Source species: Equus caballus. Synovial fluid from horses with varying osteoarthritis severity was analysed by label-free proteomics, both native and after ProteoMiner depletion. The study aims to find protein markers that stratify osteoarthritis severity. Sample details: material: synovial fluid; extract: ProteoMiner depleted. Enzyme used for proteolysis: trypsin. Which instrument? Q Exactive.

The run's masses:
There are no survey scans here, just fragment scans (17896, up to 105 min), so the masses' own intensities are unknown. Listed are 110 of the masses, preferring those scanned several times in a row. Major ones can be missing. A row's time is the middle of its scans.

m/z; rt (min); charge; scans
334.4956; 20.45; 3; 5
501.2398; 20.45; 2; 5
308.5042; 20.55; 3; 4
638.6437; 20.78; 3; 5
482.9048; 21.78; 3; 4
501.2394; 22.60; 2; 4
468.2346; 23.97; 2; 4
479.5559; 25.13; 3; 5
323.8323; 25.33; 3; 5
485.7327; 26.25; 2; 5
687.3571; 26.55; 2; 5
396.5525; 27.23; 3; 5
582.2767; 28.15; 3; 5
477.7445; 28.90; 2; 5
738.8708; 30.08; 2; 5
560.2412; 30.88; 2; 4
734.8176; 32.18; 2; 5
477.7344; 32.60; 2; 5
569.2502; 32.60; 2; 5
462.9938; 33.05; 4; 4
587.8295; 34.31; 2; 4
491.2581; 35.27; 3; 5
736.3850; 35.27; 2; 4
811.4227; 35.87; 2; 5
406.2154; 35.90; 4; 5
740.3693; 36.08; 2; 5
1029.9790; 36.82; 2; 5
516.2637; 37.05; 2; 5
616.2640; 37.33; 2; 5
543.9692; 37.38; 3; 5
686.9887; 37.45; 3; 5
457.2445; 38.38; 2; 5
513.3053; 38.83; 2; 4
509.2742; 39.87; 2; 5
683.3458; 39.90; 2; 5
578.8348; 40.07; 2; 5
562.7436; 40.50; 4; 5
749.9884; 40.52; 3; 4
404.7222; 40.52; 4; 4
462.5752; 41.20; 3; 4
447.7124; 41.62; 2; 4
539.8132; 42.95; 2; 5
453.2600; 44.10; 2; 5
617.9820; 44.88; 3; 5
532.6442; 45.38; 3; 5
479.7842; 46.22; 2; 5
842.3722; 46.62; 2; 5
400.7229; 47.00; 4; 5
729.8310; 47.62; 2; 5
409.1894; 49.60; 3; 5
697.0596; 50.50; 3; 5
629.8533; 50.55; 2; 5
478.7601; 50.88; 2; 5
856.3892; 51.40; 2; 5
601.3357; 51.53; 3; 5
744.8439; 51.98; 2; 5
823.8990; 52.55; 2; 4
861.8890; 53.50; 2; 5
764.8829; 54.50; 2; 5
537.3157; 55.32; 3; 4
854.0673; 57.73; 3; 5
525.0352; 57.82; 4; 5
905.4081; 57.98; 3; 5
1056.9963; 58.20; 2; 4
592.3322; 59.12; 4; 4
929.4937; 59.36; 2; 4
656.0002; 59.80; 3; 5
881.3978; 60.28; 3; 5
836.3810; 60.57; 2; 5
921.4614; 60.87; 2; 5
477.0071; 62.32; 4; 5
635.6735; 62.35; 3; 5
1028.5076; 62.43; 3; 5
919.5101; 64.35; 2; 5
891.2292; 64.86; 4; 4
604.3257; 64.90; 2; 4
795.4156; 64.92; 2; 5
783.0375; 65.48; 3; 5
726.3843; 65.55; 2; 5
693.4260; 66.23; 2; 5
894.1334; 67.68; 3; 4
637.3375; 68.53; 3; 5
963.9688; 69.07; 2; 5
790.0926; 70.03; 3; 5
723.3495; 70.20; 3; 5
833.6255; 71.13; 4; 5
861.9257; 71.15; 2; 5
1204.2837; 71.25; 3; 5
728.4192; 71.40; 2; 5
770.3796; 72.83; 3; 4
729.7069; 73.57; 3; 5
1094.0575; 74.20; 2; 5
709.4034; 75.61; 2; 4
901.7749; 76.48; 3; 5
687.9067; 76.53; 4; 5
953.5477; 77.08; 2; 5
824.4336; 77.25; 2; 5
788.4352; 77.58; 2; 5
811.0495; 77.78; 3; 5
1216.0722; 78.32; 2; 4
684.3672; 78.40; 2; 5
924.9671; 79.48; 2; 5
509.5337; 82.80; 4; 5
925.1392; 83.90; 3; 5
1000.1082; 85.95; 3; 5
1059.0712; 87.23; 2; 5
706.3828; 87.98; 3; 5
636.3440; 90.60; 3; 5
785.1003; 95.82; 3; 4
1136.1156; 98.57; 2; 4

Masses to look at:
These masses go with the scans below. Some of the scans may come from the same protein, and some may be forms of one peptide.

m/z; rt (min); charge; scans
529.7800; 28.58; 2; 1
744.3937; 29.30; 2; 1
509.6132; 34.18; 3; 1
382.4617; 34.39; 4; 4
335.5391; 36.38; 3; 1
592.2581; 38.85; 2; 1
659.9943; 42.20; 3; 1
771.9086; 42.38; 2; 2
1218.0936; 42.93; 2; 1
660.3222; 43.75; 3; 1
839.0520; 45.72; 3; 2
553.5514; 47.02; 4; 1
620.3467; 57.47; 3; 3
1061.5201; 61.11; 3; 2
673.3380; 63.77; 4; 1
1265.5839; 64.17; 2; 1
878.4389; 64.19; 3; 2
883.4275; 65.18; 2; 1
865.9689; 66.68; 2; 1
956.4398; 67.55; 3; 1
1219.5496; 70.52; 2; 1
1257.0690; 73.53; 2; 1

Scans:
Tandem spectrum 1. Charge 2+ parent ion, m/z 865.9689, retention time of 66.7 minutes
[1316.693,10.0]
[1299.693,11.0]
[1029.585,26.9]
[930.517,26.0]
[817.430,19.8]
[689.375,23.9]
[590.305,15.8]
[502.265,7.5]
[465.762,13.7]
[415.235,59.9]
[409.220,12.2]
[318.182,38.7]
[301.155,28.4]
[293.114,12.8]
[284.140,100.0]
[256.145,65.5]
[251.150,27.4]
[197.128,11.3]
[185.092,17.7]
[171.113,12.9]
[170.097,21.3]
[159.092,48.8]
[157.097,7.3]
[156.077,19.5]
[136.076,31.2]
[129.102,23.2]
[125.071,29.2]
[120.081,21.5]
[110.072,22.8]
Candidate: LHGGPQVQLVAESPWL (confident, 99%)
Protein: C4a anaphylatoxin (LOC100059239, A0A9L0R7H5)
Assignments:
284.140 internal PW
256.145 internal PW-CO
415.235 y3
159.092 immonium W
318.182 y2
251.150 b2
1029.585 b10
930.517 b9
689.375 b7
110.072 immonium H
817.430 b8
185.092 internal SP
590.305 b6
465.762 b9 2+
171.113 internal VA
409.220 b8 2+
1316.693 b13
502.265 y4
157.097 internal SP-CO

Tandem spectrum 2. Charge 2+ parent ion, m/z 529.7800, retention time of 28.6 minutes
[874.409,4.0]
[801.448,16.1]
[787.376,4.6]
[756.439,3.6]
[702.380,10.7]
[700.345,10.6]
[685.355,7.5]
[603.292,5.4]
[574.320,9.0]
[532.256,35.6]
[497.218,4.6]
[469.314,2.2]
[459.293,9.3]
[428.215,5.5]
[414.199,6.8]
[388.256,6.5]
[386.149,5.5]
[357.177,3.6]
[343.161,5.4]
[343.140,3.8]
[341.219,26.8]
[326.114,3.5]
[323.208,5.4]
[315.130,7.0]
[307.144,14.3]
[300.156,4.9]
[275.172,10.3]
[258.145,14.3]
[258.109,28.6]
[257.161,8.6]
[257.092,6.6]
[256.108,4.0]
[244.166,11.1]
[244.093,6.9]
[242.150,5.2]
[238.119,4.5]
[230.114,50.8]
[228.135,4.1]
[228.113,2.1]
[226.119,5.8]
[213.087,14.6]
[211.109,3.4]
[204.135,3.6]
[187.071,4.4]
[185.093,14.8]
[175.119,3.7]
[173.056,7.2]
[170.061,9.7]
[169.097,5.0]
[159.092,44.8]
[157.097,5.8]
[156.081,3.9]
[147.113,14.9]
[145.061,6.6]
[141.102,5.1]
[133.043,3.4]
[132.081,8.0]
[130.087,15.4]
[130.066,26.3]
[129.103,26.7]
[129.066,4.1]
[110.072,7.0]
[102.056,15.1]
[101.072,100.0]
Candidate: (cam)-AEVQDALQK (leaning, 80%); alternatively AE(cam)VQDALQK (doubtful, 5%)
Protein: C4a anaphylatoxin (LOC100059239, A0A9L0R7H5)
Assignments for the leading candidate:
101.072 a1
230.114 a2
258.109 b2
129.103 y1-H2O
801.448 y7
130.087 y1-NH3
102.056 immonium E
147.113 y1
258.145 y2-NH3
702.380 y6
275.172 y2
459.293 y4
574.320 y5
257.161 y2-H2O
685.355 y6-NH3
315.130 internal QDA
244.093 internal QD
414.199 internal VQDA
388.256 y3
428.215 internal QDAL
343.161 internal VQD
242.150 internal LQ
300.156 internal DAL
187.071 internal DA
228.135 internal VQ
129.066 b1
357.177 b3

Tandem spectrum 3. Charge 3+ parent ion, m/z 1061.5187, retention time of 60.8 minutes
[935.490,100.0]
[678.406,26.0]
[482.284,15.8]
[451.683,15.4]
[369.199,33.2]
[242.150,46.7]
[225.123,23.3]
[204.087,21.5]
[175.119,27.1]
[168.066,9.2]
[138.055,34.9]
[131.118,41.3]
Candidate: LQETATWLLSQQQADGSFQDPC(cam)PVIH(cam)R (tentative, 40%); alternatively something else (tentative, 60%)
Protein: C4a anaphylatoxin (LOC100059239, A0A9L0R7H5), if the peptide is right
Assignments:
935.490 y7
242.150 b2
369.199 y2
175.119 y1
678.406 y5
225.123 b2-NH3
482.284 y3

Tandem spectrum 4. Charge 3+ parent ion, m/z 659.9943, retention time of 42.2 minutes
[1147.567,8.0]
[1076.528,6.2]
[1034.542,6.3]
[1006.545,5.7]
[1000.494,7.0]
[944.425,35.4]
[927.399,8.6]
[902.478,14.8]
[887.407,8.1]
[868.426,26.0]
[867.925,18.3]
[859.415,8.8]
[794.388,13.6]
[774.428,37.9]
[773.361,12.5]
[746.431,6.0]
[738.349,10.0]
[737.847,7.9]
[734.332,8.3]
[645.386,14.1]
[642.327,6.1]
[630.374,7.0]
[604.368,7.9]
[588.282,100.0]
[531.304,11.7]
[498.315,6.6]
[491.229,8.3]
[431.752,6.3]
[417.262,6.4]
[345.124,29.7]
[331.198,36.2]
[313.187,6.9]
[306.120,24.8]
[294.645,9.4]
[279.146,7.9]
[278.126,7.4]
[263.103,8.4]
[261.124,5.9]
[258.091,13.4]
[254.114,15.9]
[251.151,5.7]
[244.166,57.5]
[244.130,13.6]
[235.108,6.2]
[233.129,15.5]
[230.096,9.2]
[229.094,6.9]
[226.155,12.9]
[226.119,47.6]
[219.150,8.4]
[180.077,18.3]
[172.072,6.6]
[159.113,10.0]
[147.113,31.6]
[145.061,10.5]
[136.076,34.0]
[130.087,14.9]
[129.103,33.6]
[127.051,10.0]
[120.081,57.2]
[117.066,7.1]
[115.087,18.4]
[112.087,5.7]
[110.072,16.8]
Candidate: GSVFLRNPYGNNAPC(cam)SPK (confident, 99%)
Protein: C4a anaphylatoxin (LOC100059239, A0A9L0R7H5)
Assignments:
588.282 y5
244.166 y2
120.081 immonium F
226.119 b3-H2O
774.428 b7
331.198 y3
944.425 y9
136.076 immonium Y
129.103 y1-H2O
147.113 y1
345.124 internal PC(cam)S
868.426 y15 2+ isotope
867.925 y15 2+
233.129 internal PY-CO
130.087 y1-NH3
794.388 y14 2+
244.130 b3
258.091 internal PC(cam)
226.155 y2-H2O
773.361 y7
531.304 internal FLRN
145.061 b2
127.051 b2-H2O
738.349 y13 2+ isotope
294.645 y5 2+
230.096 internal PC(cam)-CO
859.415 y15-NH3 2+
927.399 y9-NH3
491.229 y4
887.407 y8
737.847 y13 2+
117.066 a2
313.187 y3-H2O
229.094 internal NN
172.072 internal GN
417.262 internal FLR
1034.542 b9
746.431 a7
261.124 internal PY
1006.545 a9
112.087 immonium R-NH3

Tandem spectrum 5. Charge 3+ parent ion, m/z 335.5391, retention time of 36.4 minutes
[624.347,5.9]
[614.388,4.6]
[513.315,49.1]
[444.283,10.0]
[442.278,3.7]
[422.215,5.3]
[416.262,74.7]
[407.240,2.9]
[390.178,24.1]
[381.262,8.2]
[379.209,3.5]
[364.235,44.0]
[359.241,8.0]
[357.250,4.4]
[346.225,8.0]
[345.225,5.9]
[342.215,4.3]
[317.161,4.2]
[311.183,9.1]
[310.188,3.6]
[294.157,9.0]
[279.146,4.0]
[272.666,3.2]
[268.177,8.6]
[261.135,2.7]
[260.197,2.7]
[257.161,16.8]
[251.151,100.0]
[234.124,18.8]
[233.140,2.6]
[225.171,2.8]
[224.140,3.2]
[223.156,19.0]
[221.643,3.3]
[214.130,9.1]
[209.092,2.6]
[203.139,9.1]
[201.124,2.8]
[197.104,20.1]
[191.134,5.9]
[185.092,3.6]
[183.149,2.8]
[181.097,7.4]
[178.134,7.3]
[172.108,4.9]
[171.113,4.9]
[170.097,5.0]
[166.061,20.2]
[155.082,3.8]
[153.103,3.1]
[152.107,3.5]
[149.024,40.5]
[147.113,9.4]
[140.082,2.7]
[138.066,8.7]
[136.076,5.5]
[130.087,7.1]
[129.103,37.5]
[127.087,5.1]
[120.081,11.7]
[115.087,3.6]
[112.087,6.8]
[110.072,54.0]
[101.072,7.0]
Candidate: LHLQPGRLA (confident, 99%)
Protein: Inter-alpha-trypsin inhibitor heavy chain 2 (ITIH2, F7DAF6)
Assignments:
251.151 b2
416.262 y4
110.072 immonium H
513.315 y5
364.235 b3
223.156 a2
257.161 y5 2+
203.139 y2
214.130 internal GR
311.183 internal PGR
359.241 y3
346.225 b3-H2O
101.072 immonium Q
112.087 immonium R-NH3
624.347 y6-NH3
127.087 internal PG-CO
342.215 y3-NH3
155.082 internal PG
379.209 internal HLQ
233.140 b2-H2O

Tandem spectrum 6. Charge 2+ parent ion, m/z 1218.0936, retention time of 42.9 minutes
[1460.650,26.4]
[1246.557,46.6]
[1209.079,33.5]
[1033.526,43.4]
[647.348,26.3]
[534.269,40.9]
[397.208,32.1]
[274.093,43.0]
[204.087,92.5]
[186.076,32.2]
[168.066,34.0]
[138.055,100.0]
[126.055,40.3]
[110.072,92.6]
Candidate: SVSGESGERLEDVDQVTLHSYK (tentative, 60%); alternatively something else (tentative, 40%)
Protein: Inter-alpha-trypsin inhibitor heavy chain 2 (ITIH2, F7DAF6), if the peptide is right
Assignments:
110.072 immonium H
1246.557 b12
534.269 y4
1209.079 p-H2O 2+
397.208 y3
1460.650 b14
647.348 y5

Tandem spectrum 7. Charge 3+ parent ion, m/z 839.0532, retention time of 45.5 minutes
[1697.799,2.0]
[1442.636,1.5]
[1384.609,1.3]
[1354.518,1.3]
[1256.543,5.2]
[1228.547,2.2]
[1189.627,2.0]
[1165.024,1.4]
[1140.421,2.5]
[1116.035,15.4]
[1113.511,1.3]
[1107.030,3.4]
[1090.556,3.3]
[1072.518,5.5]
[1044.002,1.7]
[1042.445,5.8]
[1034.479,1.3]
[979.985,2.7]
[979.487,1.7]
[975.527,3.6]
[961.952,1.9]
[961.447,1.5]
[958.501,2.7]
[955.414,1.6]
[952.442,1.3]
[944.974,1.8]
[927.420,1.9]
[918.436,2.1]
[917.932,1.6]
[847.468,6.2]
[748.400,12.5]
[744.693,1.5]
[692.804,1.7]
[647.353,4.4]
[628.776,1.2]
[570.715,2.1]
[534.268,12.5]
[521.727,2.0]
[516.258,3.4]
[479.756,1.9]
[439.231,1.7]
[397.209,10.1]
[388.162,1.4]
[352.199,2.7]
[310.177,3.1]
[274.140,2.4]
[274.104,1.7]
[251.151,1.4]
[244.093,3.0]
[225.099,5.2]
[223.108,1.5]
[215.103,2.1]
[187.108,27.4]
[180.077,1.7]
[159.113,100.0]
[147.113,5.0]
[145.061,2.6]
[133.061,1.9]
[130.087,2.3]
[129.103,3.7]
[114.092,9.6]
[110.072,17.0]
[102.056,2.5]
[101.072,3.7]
Candidate: SVSGES(ph)GERLEDVDQVTLHSYK (confident, 98%)
Protein: Inter-alpha-trypsin inhibitor heavy chain 2 (ITIH2, F7DAF6)
Assignments:
159.113 a2
187.108 b2
110.072 immonium H
1116.035 y20-H3PO4 2+
748.400 y6
534.268 y4
397.209 y3
847.468 y7
1072.518 y19-H3PO4 2+
225.099 internal HS
147.113 y1
647.353 y5
101.072 immonium Q
129.103 y1-H2O
975.527 y8
516.258 y4-H2O
1090.556 y9
310.177 y2
244.093 internal DQ
958.501 y8-NH3
979.985 y17-H3PO4 2+ isotope
352.199 internal TLH
145.061 internal SG
102.056 immonium E
274.140 b3
130.087 y1-NH3
1228.547 b12-H3PO4
215.103 internal DV
1189.627 y10
479.756 y8-NH3 2+
944.974 y16 2+
439.231 internal TLHS
979.487 y17-H3PO4 2+
1044.002 y18-H3PO4 2+
274.104 internal SGE
1442.636 b14-H3PO4
251.151 internal LH
388.162 internal HSY
1165.024 y20 2+
1113.511 b11-H3PO4

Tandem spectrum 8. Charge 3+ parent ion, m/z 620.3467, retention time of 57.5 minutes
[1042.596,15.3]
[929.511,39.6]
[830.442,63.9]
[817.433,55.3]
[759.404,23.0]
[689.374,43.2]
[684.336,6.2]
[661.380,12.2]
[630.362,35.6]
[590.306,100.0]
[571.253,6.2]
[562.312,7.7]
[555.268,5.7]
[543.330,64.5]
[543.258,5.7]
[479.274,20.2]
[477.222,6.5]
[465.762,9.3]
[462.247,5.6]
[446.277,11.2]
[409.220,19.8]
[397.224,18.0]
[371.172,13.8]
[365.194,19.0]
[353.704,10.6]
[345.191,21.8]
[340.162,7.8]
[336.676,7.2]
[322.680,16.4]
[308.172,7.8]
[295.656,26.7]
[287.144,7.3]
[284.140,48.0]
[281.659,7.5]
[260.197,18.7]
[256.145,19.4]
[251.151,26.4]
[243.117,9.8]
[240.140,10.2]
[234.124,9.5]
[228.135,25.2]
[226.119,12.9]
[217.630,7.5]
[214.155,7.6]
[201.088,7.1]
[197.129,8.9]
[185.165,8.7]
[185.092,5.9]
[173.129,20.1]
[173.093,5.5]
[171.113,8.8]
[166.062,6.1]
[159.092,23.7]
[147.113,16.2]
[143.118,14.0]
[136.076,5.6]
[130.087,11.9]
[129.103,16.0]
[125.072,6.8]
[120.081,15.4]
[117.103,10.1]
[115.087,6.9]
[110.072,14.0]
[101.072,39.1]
Compared with scan 1, the neutral mass is about 128.10 Da heavier. Shared peaks include scan 1's b2, b6, b7, b8, b8 2+ and b9 2+. Moved by the same mass: scan 1's y2 to 446.277 (y3 here), y3 to 543.330 (y4 here), y4 to 630.362 (y5 here).
Candidate: LHGGPQVQLVAESPWLK (confident, 99%)
Protein: C4a anaphylatoxin (LOC100059239, A0A9L0R7H5)
Assignments:
590.306 b6
543.330 y4
830.442 y7
817.433 b8
284.140 internal PW
689.374 b7
929.511 y8
101.072 immonium Q
630.362 y5
295.656 b6 2+
251.151 b2
228.135 internal QV
159.092 immonium W
759.404 y6
345.191 b7 2+
409.220 b8 2+
256.145 internal PW-CO
365.194 b4
260.197 y2
397.224 internal PWL
147.113 y1
129.103 y1-H2O
1042.596 y9
110.072 immonium H
143.118 internal VA-CO
371.172 internal SPW
226.119 internal PQ
661.380 a7
130.087 y1-NH3
446.277 y3
465.762 b9 2+
171.113 internal VA
308.172 b3
340.162 internal GGPQ
562.312 a6
287.144 b6-NH3 2+
336.676 b7-NH3 2+
201.088 internal AE
185.092 internal SP
462.247 b5
173.093 internal AE-CO

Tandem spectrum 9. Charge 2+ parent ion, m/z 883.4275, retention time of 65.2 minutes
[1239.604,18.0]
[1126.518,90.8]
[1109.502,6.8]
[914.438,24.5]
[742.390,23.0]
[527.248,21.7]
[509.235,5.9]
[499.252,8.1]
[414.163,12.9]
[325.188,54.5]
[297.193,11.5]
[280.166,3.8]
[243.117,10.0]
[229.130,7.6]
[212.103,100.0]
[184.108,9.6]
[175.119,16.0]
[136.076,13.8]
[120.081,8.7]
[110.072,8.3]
Candidate: SDPNIIPDGDFSSFVR (fairly confident, 90%)
Protein: C4a anaphylatoxin (LOC100059239, A0A9L0R7H5)
Assignments:
212.103 internal PN
1126.518 y10
325.188 internal PNI
914.438 y8
742.390 y6
527.248 b5
1239.604 y11
175.119 y1
414.163 b4
184.108 internal PN-CO
120.081 immonium F
499.252 a5
1109.502 y10-NH3
509.235 b5-H2O

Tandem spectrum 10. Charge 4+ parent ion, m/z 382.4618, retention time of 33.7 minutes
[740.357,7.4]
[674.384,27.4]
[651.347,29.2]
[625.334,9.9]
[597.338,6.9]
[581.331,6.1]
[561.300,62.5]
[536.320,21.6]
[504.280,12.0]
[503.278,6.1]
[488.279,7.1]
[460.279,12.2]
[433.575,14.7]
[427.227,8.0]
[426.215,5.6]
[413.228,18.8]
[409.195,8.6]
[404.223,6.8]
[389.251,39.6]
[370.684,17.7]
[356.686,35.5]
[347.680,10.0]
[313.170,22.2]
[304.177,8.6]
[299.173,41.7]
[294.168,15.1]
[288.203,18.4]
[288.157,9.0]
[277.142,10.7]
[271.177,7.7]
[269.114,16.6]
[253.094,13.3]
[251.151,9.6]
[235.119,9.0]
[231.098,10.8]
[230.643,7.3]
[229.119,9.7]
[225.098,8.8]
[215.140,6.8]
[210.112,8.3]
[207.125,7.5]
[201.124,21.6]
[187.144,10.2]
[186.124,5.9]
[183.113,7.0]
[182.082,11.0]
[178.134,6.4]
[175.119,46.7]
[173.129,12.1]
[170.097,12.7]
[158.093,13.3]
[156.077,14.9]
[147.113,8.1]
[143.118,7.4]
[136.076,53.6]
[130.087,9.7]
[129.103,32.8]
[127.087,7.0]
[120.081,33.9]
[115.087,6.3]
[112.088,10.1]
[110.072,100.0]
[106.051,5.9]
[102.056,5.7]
Candidate: LDHRPPHIGDTLR (confident, 99%)
Protein: C4a anaphylatoxin (LOC100059239, A0A9L0R7H5)
Assignments:
110.072 immonium H
561.300 y5
175.119 y1
389.251 y3
674.384 y6
201.124 a2
288.203 y2
433.575 y11 3+
158.093 y1-NH3
504.280 y4
112.088 immonium R-NH3
229.119 b2
409.195 internal DHR
427.227 b7 2+
271.177 y2-NH3
503.278 y9 2+
581.331 y10 2+
186.124 y3-H2O 2+

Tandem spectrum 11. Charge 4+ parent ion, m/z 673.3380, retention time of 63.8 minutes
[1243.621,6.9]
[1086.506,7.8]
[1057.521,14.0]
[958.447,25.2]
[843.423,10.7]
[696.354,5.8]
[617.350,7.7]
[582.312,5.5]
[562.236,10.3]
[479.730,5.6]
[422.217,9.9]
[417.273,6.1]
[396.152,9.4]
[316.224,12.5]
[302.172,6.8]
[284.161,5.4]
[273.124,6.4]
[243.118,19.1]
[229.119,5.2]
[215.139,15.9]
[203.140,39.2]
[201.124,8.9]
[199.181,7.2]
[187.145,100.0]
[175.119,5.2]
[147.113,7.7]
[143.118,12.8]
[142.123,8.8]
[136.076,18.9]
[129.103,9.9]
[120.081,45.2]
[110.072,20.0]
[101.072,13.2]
Candidate: TILDDLRTEDQFSVVDFNH(cam)NVR (tentative, 40%); alternatively something else (tentative, 60%)
Protein: Inter-alpha-trypsin inhibitor heavy chain 2 (ITIH2, F7DAF6), if the peptide is right
Assignments:
187.145 a2
120.081 immonium F
958.447 y7
110.072 immonium H
215.139 b2
1057.521 y8
101.072 immonium Q
843.423 y6
422.217 y6 2+
201.124 internal LD-CO
1243.621 y10
696.354 y5
479.730 y7 2+
582.312 y4
229.119 internal LD
175.119 y1

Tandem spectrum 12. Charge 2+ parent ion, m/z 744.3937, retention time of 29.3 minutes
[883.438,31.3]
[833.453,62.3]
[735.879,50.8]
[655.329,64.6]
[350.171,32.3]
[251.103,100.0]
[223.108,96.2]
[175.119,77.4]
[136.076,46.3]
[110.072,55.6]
Candidate: SYVVRLDNHQTR (fairly confident, 90%)
Protein: C4a anaphylatoxin (LOC100059239, A0A9L0R7H5)
Assignments:
251.103 b2
223.108 a2
175.119 y1
655.329 y5
833.453 b7
110.072 immonium H
735.879 p-NH3 2+
136.076 immonium Y
350.171 b3
883.438 y7

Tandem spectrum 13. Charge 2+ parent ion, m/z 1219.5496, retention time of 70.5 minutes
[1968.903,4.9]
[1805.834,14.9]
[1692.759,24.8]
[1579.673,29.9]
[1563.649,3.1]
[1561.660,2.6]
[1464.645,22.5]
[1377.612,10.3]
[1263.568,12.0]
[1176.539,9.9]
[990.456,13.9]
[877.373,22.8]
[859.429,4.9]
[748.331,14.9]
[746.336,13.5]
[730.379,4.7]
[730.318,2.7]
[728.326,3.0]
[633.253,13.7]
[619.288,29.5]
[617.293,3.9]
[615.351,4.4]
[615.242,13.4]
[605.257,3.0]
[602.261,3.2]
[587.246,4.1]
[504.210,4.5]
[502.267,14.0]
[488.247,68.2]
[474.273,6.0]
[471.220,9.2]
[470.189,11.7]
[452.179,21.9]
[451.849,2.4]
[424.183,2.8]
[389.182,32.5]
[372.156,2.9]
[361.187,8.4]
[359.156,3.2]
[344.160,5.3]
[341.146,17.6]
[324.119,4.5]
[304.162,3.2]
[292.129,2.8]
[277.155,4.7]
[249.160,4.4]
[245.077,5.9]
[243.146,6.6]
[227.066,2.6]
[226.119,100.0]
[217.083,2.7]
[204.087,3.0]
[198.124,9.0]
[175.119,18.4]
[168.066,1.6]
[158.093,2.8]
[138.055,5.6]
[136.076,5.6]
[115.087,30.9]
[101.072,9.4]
Candidate: EDPQYLLDSNSWIEEMPSER (confident, 99%)
Protein: C4a anaphylatoxin (LOC100059239, A0A9L0R7H5)
Assignments:
226.119 internal PQ
488.247 y4
389.182 internal PQY
1579.673 y13
619.288 y5
1692.759 y14
877.373 y7
1464.645 y12
452.179 b4-H2O
175.119 y1
341.146 internal DPQ
748.331 y6
1805.834 y15
502.267 internal PQYL
990.456 y8
633.253 b5
746.336 b6
615.242 b5-H2O
1263.568 y10
470.189 b4
1377.612 y11
1176.539 y9
101.072 immonium Q
471.220 y4-NH3
198.124 internal PQ-CO
245.077 b2
136.076 immonium Y
1968.903 y16
859.429 b7
277.155 internal YL
730.379 internal PQYLLD
324.119 b3-H2O
504.210 internal DPQY
249.160 internal YL-CO
615.351 internal PQYLL
304.162 y2
602.261 y5-NH3
728.326 b6-H2O
605.257 a5
158.093 y1-NH3
292.129 internal QY
730.318 y6-H2O
217.083 a2
1561.660 y13-H2O
227.066 b2-H2O

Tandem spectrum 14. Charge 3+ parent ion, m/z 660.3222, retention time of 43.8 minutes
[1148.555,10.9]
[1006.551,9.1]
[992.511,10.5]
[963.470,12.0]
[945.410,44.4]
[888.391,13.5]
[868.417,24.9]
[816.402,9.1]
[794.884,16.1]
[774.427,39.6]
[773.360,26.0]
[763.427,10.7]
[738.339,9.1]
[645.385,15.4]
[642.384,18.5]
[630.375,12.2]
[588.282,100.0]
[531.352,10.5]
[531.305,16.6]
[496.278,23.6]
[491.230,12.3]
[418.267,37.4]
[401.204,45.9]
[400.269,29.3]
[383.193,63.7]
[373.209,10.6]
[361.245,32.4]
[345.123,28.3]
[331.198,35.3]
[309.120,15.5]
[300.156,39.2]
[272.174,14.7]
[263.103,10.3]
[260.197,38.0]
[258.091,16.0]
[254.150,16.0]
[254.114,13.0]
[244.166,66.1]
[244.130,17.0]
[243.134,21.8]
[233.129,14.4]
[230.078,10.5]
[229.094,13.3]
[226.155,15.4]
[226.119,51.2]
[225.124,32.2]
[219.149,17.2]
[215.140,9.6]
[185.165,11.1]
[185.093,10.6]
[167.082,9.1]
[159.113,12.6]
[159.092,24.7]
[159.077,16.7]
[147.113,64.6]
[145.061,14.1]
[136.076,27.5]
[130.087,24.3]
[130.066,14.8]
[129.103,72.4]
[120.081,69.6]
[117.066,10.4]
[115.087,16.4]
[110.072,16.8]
Compared with scan 4, the neutral mass is about 0.98 Da heavier. Recurring here: scan 4's b3, b7, y1, y2, y3, y4, y5 and y7. Shifted by that mass, divided by the ion's charge: scan 4's y8 to 888.391, y9 to 945.410, y13 2+ to 738.339, y14 2+ to 794.884, y15 2+ to 868.417.
Candidate: GSVFLRNPYGN(deam)NAPC(cam)SPK (fairly confident, 95%)
Protein: C4a anaphylatoxin (LOC100059239, A0A9L0R7H5)
Assignments:
588.282 y5
129.103 y1-H2O
120.081 immonium F
244.166 y2
147.113 y1
226.119 b3-H2O
945.410 y9
774.427 b7
331.198 y3
345.123 internal PC(cam)S
136.076 immonium Y
773.360 y7
868.417 y15 2+
130.087 y1-NH3
244.130 b3
531.305 internal FLRN
794.884 y14 2+
258.091 internal PC(cam)
226.155 y2-H2O
145.061 b2
888.391 y8
491.230 y4
185.093 internal SP
230.078 internal N(deam)N
117.066 a2
738.339 y13 2+
167.082 internal SP-H2O

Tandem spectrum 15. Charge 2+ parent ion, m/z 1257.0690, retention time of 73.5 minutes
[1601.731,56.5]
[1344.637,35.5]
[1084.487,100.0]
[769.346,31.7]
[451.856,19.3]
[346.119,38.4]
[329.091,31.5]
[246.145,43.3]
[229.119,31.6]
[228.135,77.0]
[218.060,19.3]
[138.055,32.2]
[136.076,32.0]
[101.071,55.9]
Candidate: (pyro)-QRAAC(cam)AQLSDFLQEYGTQGC(cam)QV (tentative, 60%); alternatively something else (tentative, 40%)
Protein: C4a anaphylatoxin (LOC100059239, A0A9L0R7H5), if the peptide is right
Assignments:
1084.487 b10
228.135 y2-H2O
1601.731 b14
101.071 immonium Q
246.145 y2
346.119 internal QGC(cam)
1344.637 b12
136.076 immonium Y
769.346 b7
229.119 y2-NH3
218.060 internal GC(cam)

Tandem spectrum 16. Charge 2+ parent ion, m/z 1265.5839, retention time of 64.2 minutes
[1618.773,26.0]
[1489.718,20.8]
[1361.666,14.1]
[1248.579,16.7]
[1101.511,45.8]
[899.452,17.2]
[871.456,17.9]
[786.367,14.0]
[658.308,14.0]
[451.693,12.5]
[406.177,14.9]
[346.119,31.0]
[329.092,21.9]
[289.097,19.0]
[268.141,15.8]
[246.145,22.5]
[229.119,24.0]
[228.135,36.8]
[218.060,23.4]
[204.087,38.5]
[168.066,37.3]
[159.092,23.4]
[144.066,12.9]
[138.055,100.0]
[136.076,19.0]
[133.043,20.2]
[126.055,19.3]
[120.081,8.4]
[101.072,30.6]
Candidate: QRAAC(cam)AQLSDFLQEYGTQGC(cam)QV (fairly confident, 85%); alternatively something else (doubtful, 15%)
Protein: C4a anaphylatoxin (LOC100059239, A0A9L0R7H5)
Assignments:
1101.511 b10
228.135 y2-H2O
346.119 internal QGC(cam)
101.072 a1
1618.773 b14
229.119 y2-NH3
218.060 internal GC(cam)
246.145 y2
1489.718 b13
133.043 immonium C(cam)
289.097 internal C(cam)Q
136.076 immonium Y
871.456 a8
899.452 b8
1248.579 b11
268.141 b2-NH3
406.177 y3
1361.666 b12
658.308 b6
786.367 b7
120.081 immonium F

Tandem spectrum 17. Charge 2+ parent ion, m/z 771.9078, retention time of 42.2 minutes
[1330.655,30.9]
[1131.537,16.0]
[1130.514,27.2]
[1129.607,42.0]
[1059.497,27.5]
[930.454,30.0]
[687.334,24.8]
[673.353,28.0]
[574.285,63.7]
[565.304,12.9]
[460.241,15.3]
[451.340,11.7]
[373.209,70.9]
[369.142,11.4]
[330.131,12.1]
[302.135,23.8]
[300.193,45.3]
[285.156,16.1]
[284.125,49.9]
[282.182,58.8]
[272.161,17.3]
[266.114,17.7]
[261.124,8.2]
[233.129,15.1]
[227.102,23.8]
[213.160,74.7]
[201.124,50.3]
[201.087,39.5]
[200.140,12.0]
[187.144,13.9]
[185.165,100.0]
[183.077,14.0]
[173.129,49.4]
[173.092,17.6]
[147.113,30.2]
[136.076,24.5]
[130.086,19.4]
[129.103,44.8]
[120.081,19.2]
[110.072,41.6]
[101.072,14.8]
Candidate: VLSLAQ(deam)EQVGGSPEK (confident, 98%)
Protein: C4a anaphylatoxin (LOC100059239, A0A9L0R7H5)
Assignments:
185.165 a2
213.160 b2
373.209 y3
574.285 y6
282.182 b3-H2O
201.124 internal LS
173.129 internal LS-CO
300.193 b3
129.103 y1-H2O
201.087 internal AQ(deam)
1330.655 y13
147.113 y1
930.454 y9
673.353 y7
1059.497 y10
227.102 internal PE
130.086 y1-NH3
173.092 internal AQ(deam)-CO
272.161 internal SLA
285.156 internal QVG
460.241 y4
101.072 immonium Q
330.131 internal AQ(deam)E

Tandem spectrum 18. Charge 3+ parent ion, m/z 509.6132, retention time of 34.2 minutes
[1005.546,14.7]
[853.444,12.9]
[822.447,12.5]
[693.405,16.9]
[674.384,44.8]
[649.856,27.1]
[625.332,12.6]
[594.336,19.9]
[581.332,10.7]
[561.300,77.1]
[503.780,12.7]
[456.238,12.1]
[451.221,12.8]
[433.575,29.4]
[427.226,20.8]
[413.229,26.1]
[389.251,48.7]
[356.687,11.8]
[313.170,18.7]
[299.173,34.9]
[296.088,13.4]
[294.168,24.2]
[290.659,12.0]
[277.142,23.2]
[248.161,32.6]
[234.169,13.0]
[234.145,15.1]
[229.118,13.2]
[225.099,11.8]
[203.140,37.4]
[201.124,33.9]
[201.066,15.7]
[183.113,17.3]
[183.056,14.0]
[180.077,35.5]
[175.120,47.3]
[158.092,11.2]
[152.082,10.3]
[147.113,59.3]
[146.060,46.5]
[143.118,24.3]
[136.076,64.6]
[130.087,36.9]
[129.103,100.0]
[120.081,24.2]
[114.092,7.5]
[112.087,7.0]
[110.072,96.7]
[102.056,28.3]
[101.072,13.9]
Same neutral mass as scan 10, at another charge. The peaks in common include scan 10's b2, b7 2+, y1, y3, y5, y6, y10 2+ and y11 3+.
Candidate: LDHRPPHIGDTLR (confident, 99%)
Protein: C4a anaphylatoxin (LOC100059239, A0A9L0R7H5)
Assignments:
110.072 immonium H
561.300 y5
389.251 y3
175.120 y1
674.384 y6
201.124 a2
433.575 y11 3+
649.856 y11 2+
427.226 b7 2+
1005.546 y9
229.118 b2
853.444 b7
158.092 y1-NH3
581.332 y10 2+
112.087 immonium R-NH3

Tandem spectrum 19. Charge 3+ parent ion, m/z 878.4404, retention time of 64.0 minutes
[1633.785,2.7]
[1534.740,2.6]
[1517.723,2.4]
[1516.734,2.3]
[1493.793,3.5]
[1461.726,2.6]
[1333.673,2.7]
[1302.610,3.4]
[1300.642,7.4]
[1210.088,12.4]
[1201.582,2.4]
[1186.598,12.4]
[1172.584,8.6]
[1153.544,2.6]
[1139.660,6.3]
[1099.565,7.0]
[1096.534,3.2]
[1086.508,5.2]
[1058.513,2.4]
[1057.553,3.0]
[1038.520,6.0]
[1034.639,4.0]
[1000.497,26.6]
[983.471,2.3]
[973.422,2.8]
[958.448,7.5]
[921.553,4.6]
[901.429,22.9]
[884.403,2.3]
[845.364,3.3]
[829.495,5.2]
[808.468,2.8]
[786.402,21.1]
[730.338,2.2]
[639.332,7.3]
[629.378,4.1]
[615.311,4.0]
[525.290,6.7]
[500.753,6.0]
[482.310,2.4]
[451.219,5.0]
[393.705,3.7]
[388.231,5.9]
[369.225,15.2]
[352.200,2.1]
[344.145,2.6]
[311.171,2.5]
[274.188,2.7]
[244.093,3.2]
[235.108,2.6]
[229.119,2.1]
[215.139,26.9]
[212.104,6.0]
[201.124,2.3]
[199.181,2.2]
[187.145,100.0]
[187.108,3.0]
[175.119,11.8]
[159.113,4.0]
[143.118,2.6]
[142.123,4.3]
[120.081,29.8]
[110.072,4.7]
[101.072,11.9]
Candidate: TILDDLRTEDQFSVVDFNHNVR (confident, 99%)
Protein: Inter-alpha-trypsin inhibitor heavy chain 2 (ITIH2, F7DAF6)
Assignments:
187.145 a2
120.081 immonium F
215.139 b2
1000.497 y8
901.429 y7
786.402 y6
1210.088 y20 2+
1186.598 y10
101.072 immonium Q
175.119 y1
1172.584 b10
1300.642 b11
639.332 y5
1099.565 y9
525.290 y4
500.753 y8 2+
1038.520 y17 2+
388.231 y3
451.219 y7 2+
110.072 immonium H
159.113 internal SV-CO
393.705 y6 2+
244.093 internal DQ
187.108 internal SV
1057.553 b9
1333.673 y11
274.188 y2
1461.726 y12
1153.544 y19 2+
344.145 internal LDD
235.108 internal FS
1534.740 b13
1201.582 y20-NH3 2+
1517.723 b13-NH3
884.403 y7-NH3
983.471 y8-NH3
1516.734 b13-H2O
Likely co-fragmented peptide: VEVRPQVLIQDESPNVTVFIPPR, 3+, precursor 878.16. Ions: b2 229.119, y3 369.225, y4 482.310, y5 629.378, b7 808.468, y7 829.495, b8 921.553, b9 1034.639, y10 1139.660, b13 1493.793

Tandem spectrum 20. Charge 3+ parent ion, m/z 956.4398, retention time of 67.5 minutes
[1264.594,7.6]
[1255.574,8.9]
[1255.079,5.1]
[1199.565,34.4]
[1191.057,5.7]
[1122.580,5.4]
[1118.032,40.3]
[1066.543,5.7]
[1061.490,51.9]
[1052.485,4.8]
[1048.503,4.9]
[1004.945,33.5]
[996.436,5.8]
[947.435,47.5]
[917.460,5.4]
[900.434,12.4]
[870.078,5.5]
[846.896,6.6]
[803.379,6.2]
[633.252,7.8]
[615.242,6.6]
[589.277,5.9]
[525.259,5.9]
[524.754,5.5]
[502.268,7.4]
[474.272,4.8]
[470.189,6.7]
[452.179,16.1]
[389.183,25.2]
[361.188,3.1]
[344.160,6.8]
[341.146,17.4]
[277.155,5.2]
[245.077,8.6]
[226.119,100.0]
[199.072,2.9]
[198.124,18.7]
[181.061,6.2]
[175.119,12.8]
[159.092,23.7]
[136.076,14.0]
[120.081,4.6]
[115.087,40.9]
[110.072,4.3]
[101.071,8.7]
Compared with scan 13, this peptide measures about 429.21 Da heavier. Shared peaks include that scan's b2, b4, b5 and y1. Moved by the same mass: that scan's y4 to 917.460 (y7 here), y5 to 1048.503 (y8 here).
Candidate: EDPQYLLDSNSWIEEMPSERLC(cam)R (confident, 98%)
Protein: C4a anaphylatoxin (LOC100059239, A0A9L0R7H5)
Assignments:
226.119 internal PQ
947.435 y15 2+
1118.032 y18 2+
1199.565 y19 2+
1004.945 y16 2+
389.183 internal PQY
159.092 immonium W
198.124 internal PQ-CO
341.146 internal DPQ
452.179 b4-H2O
136.076 immonium Y
175.119 y1
900.434 y7-NH3
1255.574 y20-NH3 2+ isotope
101.071 immonium Q
245.077 b2
633.252 b5
502.268 internal PQYL
470.189 b4
615.242 b5-H2O
846.896 y13 2+
803.379 y12 2+
525.259 y8 2+ isotope
589.277 y9 2+
996.436 y16-NH3 2+
1191.057 y19-NH3 2+
524.754 y8 2+
917.460 y7
277.155 internal YL
1255.079 y20-NH3 2+
1048.503 y8
1052.485 y17-H2O 2+

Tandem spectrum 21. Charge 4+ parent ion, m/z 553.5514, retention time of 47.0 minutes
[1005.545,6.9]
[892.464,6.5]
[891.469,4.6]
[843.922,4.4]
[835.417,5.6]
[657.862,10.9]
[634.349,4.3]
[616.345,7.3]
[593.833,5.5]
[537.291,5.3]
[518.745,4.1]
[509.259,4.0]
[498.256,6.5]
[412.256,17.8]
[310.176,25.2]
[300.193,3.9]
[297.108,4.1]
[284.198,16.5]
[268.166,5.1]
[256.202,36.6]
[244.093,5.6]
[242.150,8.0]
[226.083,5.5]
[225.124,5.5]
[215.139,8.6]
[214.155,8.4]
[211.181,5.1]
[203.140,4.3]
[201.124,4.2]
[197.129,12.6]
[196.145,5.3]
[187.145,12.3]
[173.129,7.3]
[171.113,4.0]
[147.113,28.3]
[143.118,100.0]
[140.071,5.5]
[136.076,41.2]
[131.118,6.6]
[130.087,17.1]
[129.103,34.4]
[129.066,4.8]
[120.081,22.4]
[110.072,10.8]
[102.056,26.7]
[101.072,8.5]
Candidate: (cam)-ILQIENEGAIHREEIVYK (fairly confident, 85%); alternatively something else (doubtful, 15%)
Protein: C4a anaphylatoxin (LOC100059239, A0A9L0R7H5)
Assignments:
143.118 a1
136.076 immonium Y
256.202 a2
129.103 y1-H2O
147.113 y1
102.056 immonium E
310.176 y2
412.256 b3
130.087 y1-NH3
284.198 b2
657.862 y11 2+
110.072 immonium H
101.072 immonium Q
214.155 internal LQ-CO
242.150 internal LQ
835.417 y14-NH3 2+
244.093 internal EN
593.833 y9 2+
226.083 internal EN-H2O
537.291 y8 2+
129.066 internal GA
891.469 y15-H2O 2+
843.922 y14 2+
634.349 y5-NH3
171.113 b1

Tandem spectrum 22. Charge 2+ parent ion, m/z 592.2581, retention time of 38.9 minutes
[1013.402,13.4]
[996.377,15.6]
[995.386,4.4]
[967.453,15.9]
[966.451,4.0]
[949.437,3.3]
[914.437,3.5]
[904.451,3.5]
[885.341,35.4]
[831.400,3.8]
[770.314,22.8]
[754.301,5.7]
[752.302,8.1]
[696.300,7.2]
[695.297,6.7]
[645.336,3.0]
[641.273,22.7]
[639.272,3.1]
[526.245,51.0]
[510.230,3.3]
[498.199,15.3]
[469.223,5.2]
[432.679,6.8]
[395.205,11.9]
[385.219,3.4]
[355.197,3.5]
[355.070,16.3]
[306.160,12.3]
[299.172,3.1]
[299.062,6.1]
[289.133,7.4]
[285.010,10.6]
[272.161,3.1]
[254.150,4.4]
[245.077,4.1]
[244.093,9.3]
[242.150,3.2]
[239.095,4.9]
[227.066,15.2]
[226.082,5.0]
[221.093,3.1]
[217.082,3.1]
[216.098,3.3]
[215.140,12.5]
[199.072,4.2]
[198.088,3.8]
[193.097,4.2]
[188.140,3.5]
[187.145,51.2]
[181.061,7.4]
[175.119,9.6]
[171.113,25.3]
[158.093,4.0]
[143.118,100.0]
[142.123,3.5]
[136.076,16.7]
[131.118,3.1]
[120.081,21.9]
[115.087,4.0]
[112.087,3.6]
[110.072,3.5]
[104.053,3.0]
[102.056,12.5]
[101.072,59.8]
Candidate: GLQDEDGYRM (confident, 99%)
Protein: C4a anaphylatoxin (LOC100059239, A0A9L0R7H5)
Assignments:
143.118 a2
101.072 immonium Q
526.245 y4
885.341 y7
171.113 b2
770.314 y6
641.273 y5
136.076 immonium Y
996.377 y8-NH3
498.199 y8-H2O 2+
227.066 internal DE-H2O
1013.402 y8
102.056 immonium E
306.160 y2
244.093 internal QD
752.302 y6-H2O
289.133 y2-NH3
469.223 y3
995.386 y8-H2O
193.097 internal GY-CO
245.077 internal DE
112.087 immonium R-NH3
216.098 internal QD-CO
242.150 internal LQ
221.093 internal GY
299.172 b3
217.082 internal DE-CO
104.053 immonium M

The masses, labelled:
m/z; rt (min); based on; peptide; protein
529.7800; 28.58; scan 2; (cam)-AEVQDALQK (site uncertain); C4a anaphylatoxin (A0A9L0R7H5)
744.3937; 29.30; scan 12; SYVVRLDNHQTR; C4a anaphylatoxin (A0A9L0R7H5)
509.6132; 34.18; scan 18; LDHRPPHIGDTLR; C4a anaphylatoxin (A0A9L0R7H5)
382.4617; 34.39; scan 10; LDHRPPHIGDTLR; C4a anaphylatoxin (A0A9L0R7H5)
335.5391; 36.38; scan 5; LHLQPGRLA; ITIH2
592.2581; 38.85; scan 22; GLQDEDGYRM; C4a anaphylatoxin (A0A9L0R7H5)
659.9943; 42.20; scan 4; GSVFLRNPYGNNAPC(cam)SPK; C4a anaphylatoxin (A0A9L0R7H5)
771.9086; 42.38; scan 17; VLSLAQ(deam)EQVGGSPEK; C4a anaphylatoxin (A0A9L0R7H5)
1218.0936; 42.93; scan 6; SVSGESGERLEDVDQVTLHSYK (uncertain); ITIH2, if the peptide is right
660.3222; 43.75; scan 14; GSVFLRNPYGN(deam)NAPC(cam)SPK; C4a anaphylatoxin (A0A9L0R7H5)
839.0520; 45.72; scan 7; SVSGES(ph)GERLEDVDQVTLHSYK; ITIH2
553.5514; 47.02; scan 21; (cam)-ILQIENEGAIHREEIVYK; C4a anaphylatoxin (A0A9L0R7H5)
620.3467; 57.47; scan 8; LHGGPQVQLVAESPWLK; C4a anaphylatoxin (A0A9L0R7H5)
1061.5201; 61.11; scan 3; LQETATWLLSQQQADGSFQDPC(cam)PVIH(cam)R (only a guess); C4a anaphylatoxin (A0A9L0R7H5), if the peptide is right
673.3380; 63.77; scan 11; TILDDLRTEDQFSVVDFNH(cam)NVR (only a guess); ITIH2, if the peptide is right
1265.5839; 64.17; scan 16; QRAAC(cam)AQLSDFLQEYGTQGC(cam)QV; C4a anaphylatoxin (A0A9L0R7H5)
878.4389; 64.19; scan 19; TILDDLRTEDQFSVVDFNHNVR; ITIH2
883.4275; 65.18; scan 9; SDPNIIPDGDFSSFVR; C4a anaphylatoxin (A0A9L0R7H5)
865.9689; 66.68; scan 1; LHGGPQVQLVAESPWL; C4a anaphylatoxin (A0A9L0R7H5)
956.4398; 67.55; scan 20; EDPQYLLDSNSWIEEMPSERLC(cam)R; C4a anaphylatoxin (A0A9L0R7H5)
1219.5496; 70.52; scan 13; EDPQYLLDSNSWIEEMPSER; C4a anaphylatoxin (A0A9L0R7H5)
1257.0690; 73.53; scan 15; (pyro)-QRAAC(cam)AQLSDFLQEYGTQGC(cam)QV (uncertain); C4a anaphylatoxin (A0A9L0R7H5), if the peptide is right

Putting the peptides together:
- Scans 1, 2, 4, 8, 9, 10, 12, 13, 14, 16, 17, 18, 20, 21 and 22: 13 peptides of C4a anaphylatoxin (LOC100059239, A0A9L0R7H5). These scans cover residues 54-71, 102-118, 317-325, 477-489, 930-947, 964-979, 1085-1099, 1341-1352, 1605-1614, 1697-1719 and 1723-1744 of its 1744 residues. Scans 3 and 15 may belong here too.
- Scans 5, 7 and 19: 3 peptides of Inter-alpha-trypsin inhibitor heavy chain 2 (ITIH2, F7DAF6). These scans cover residues 55-76, 198-206 and 335-356 of its 946 residues. Scans 6 and 11 may belong here too.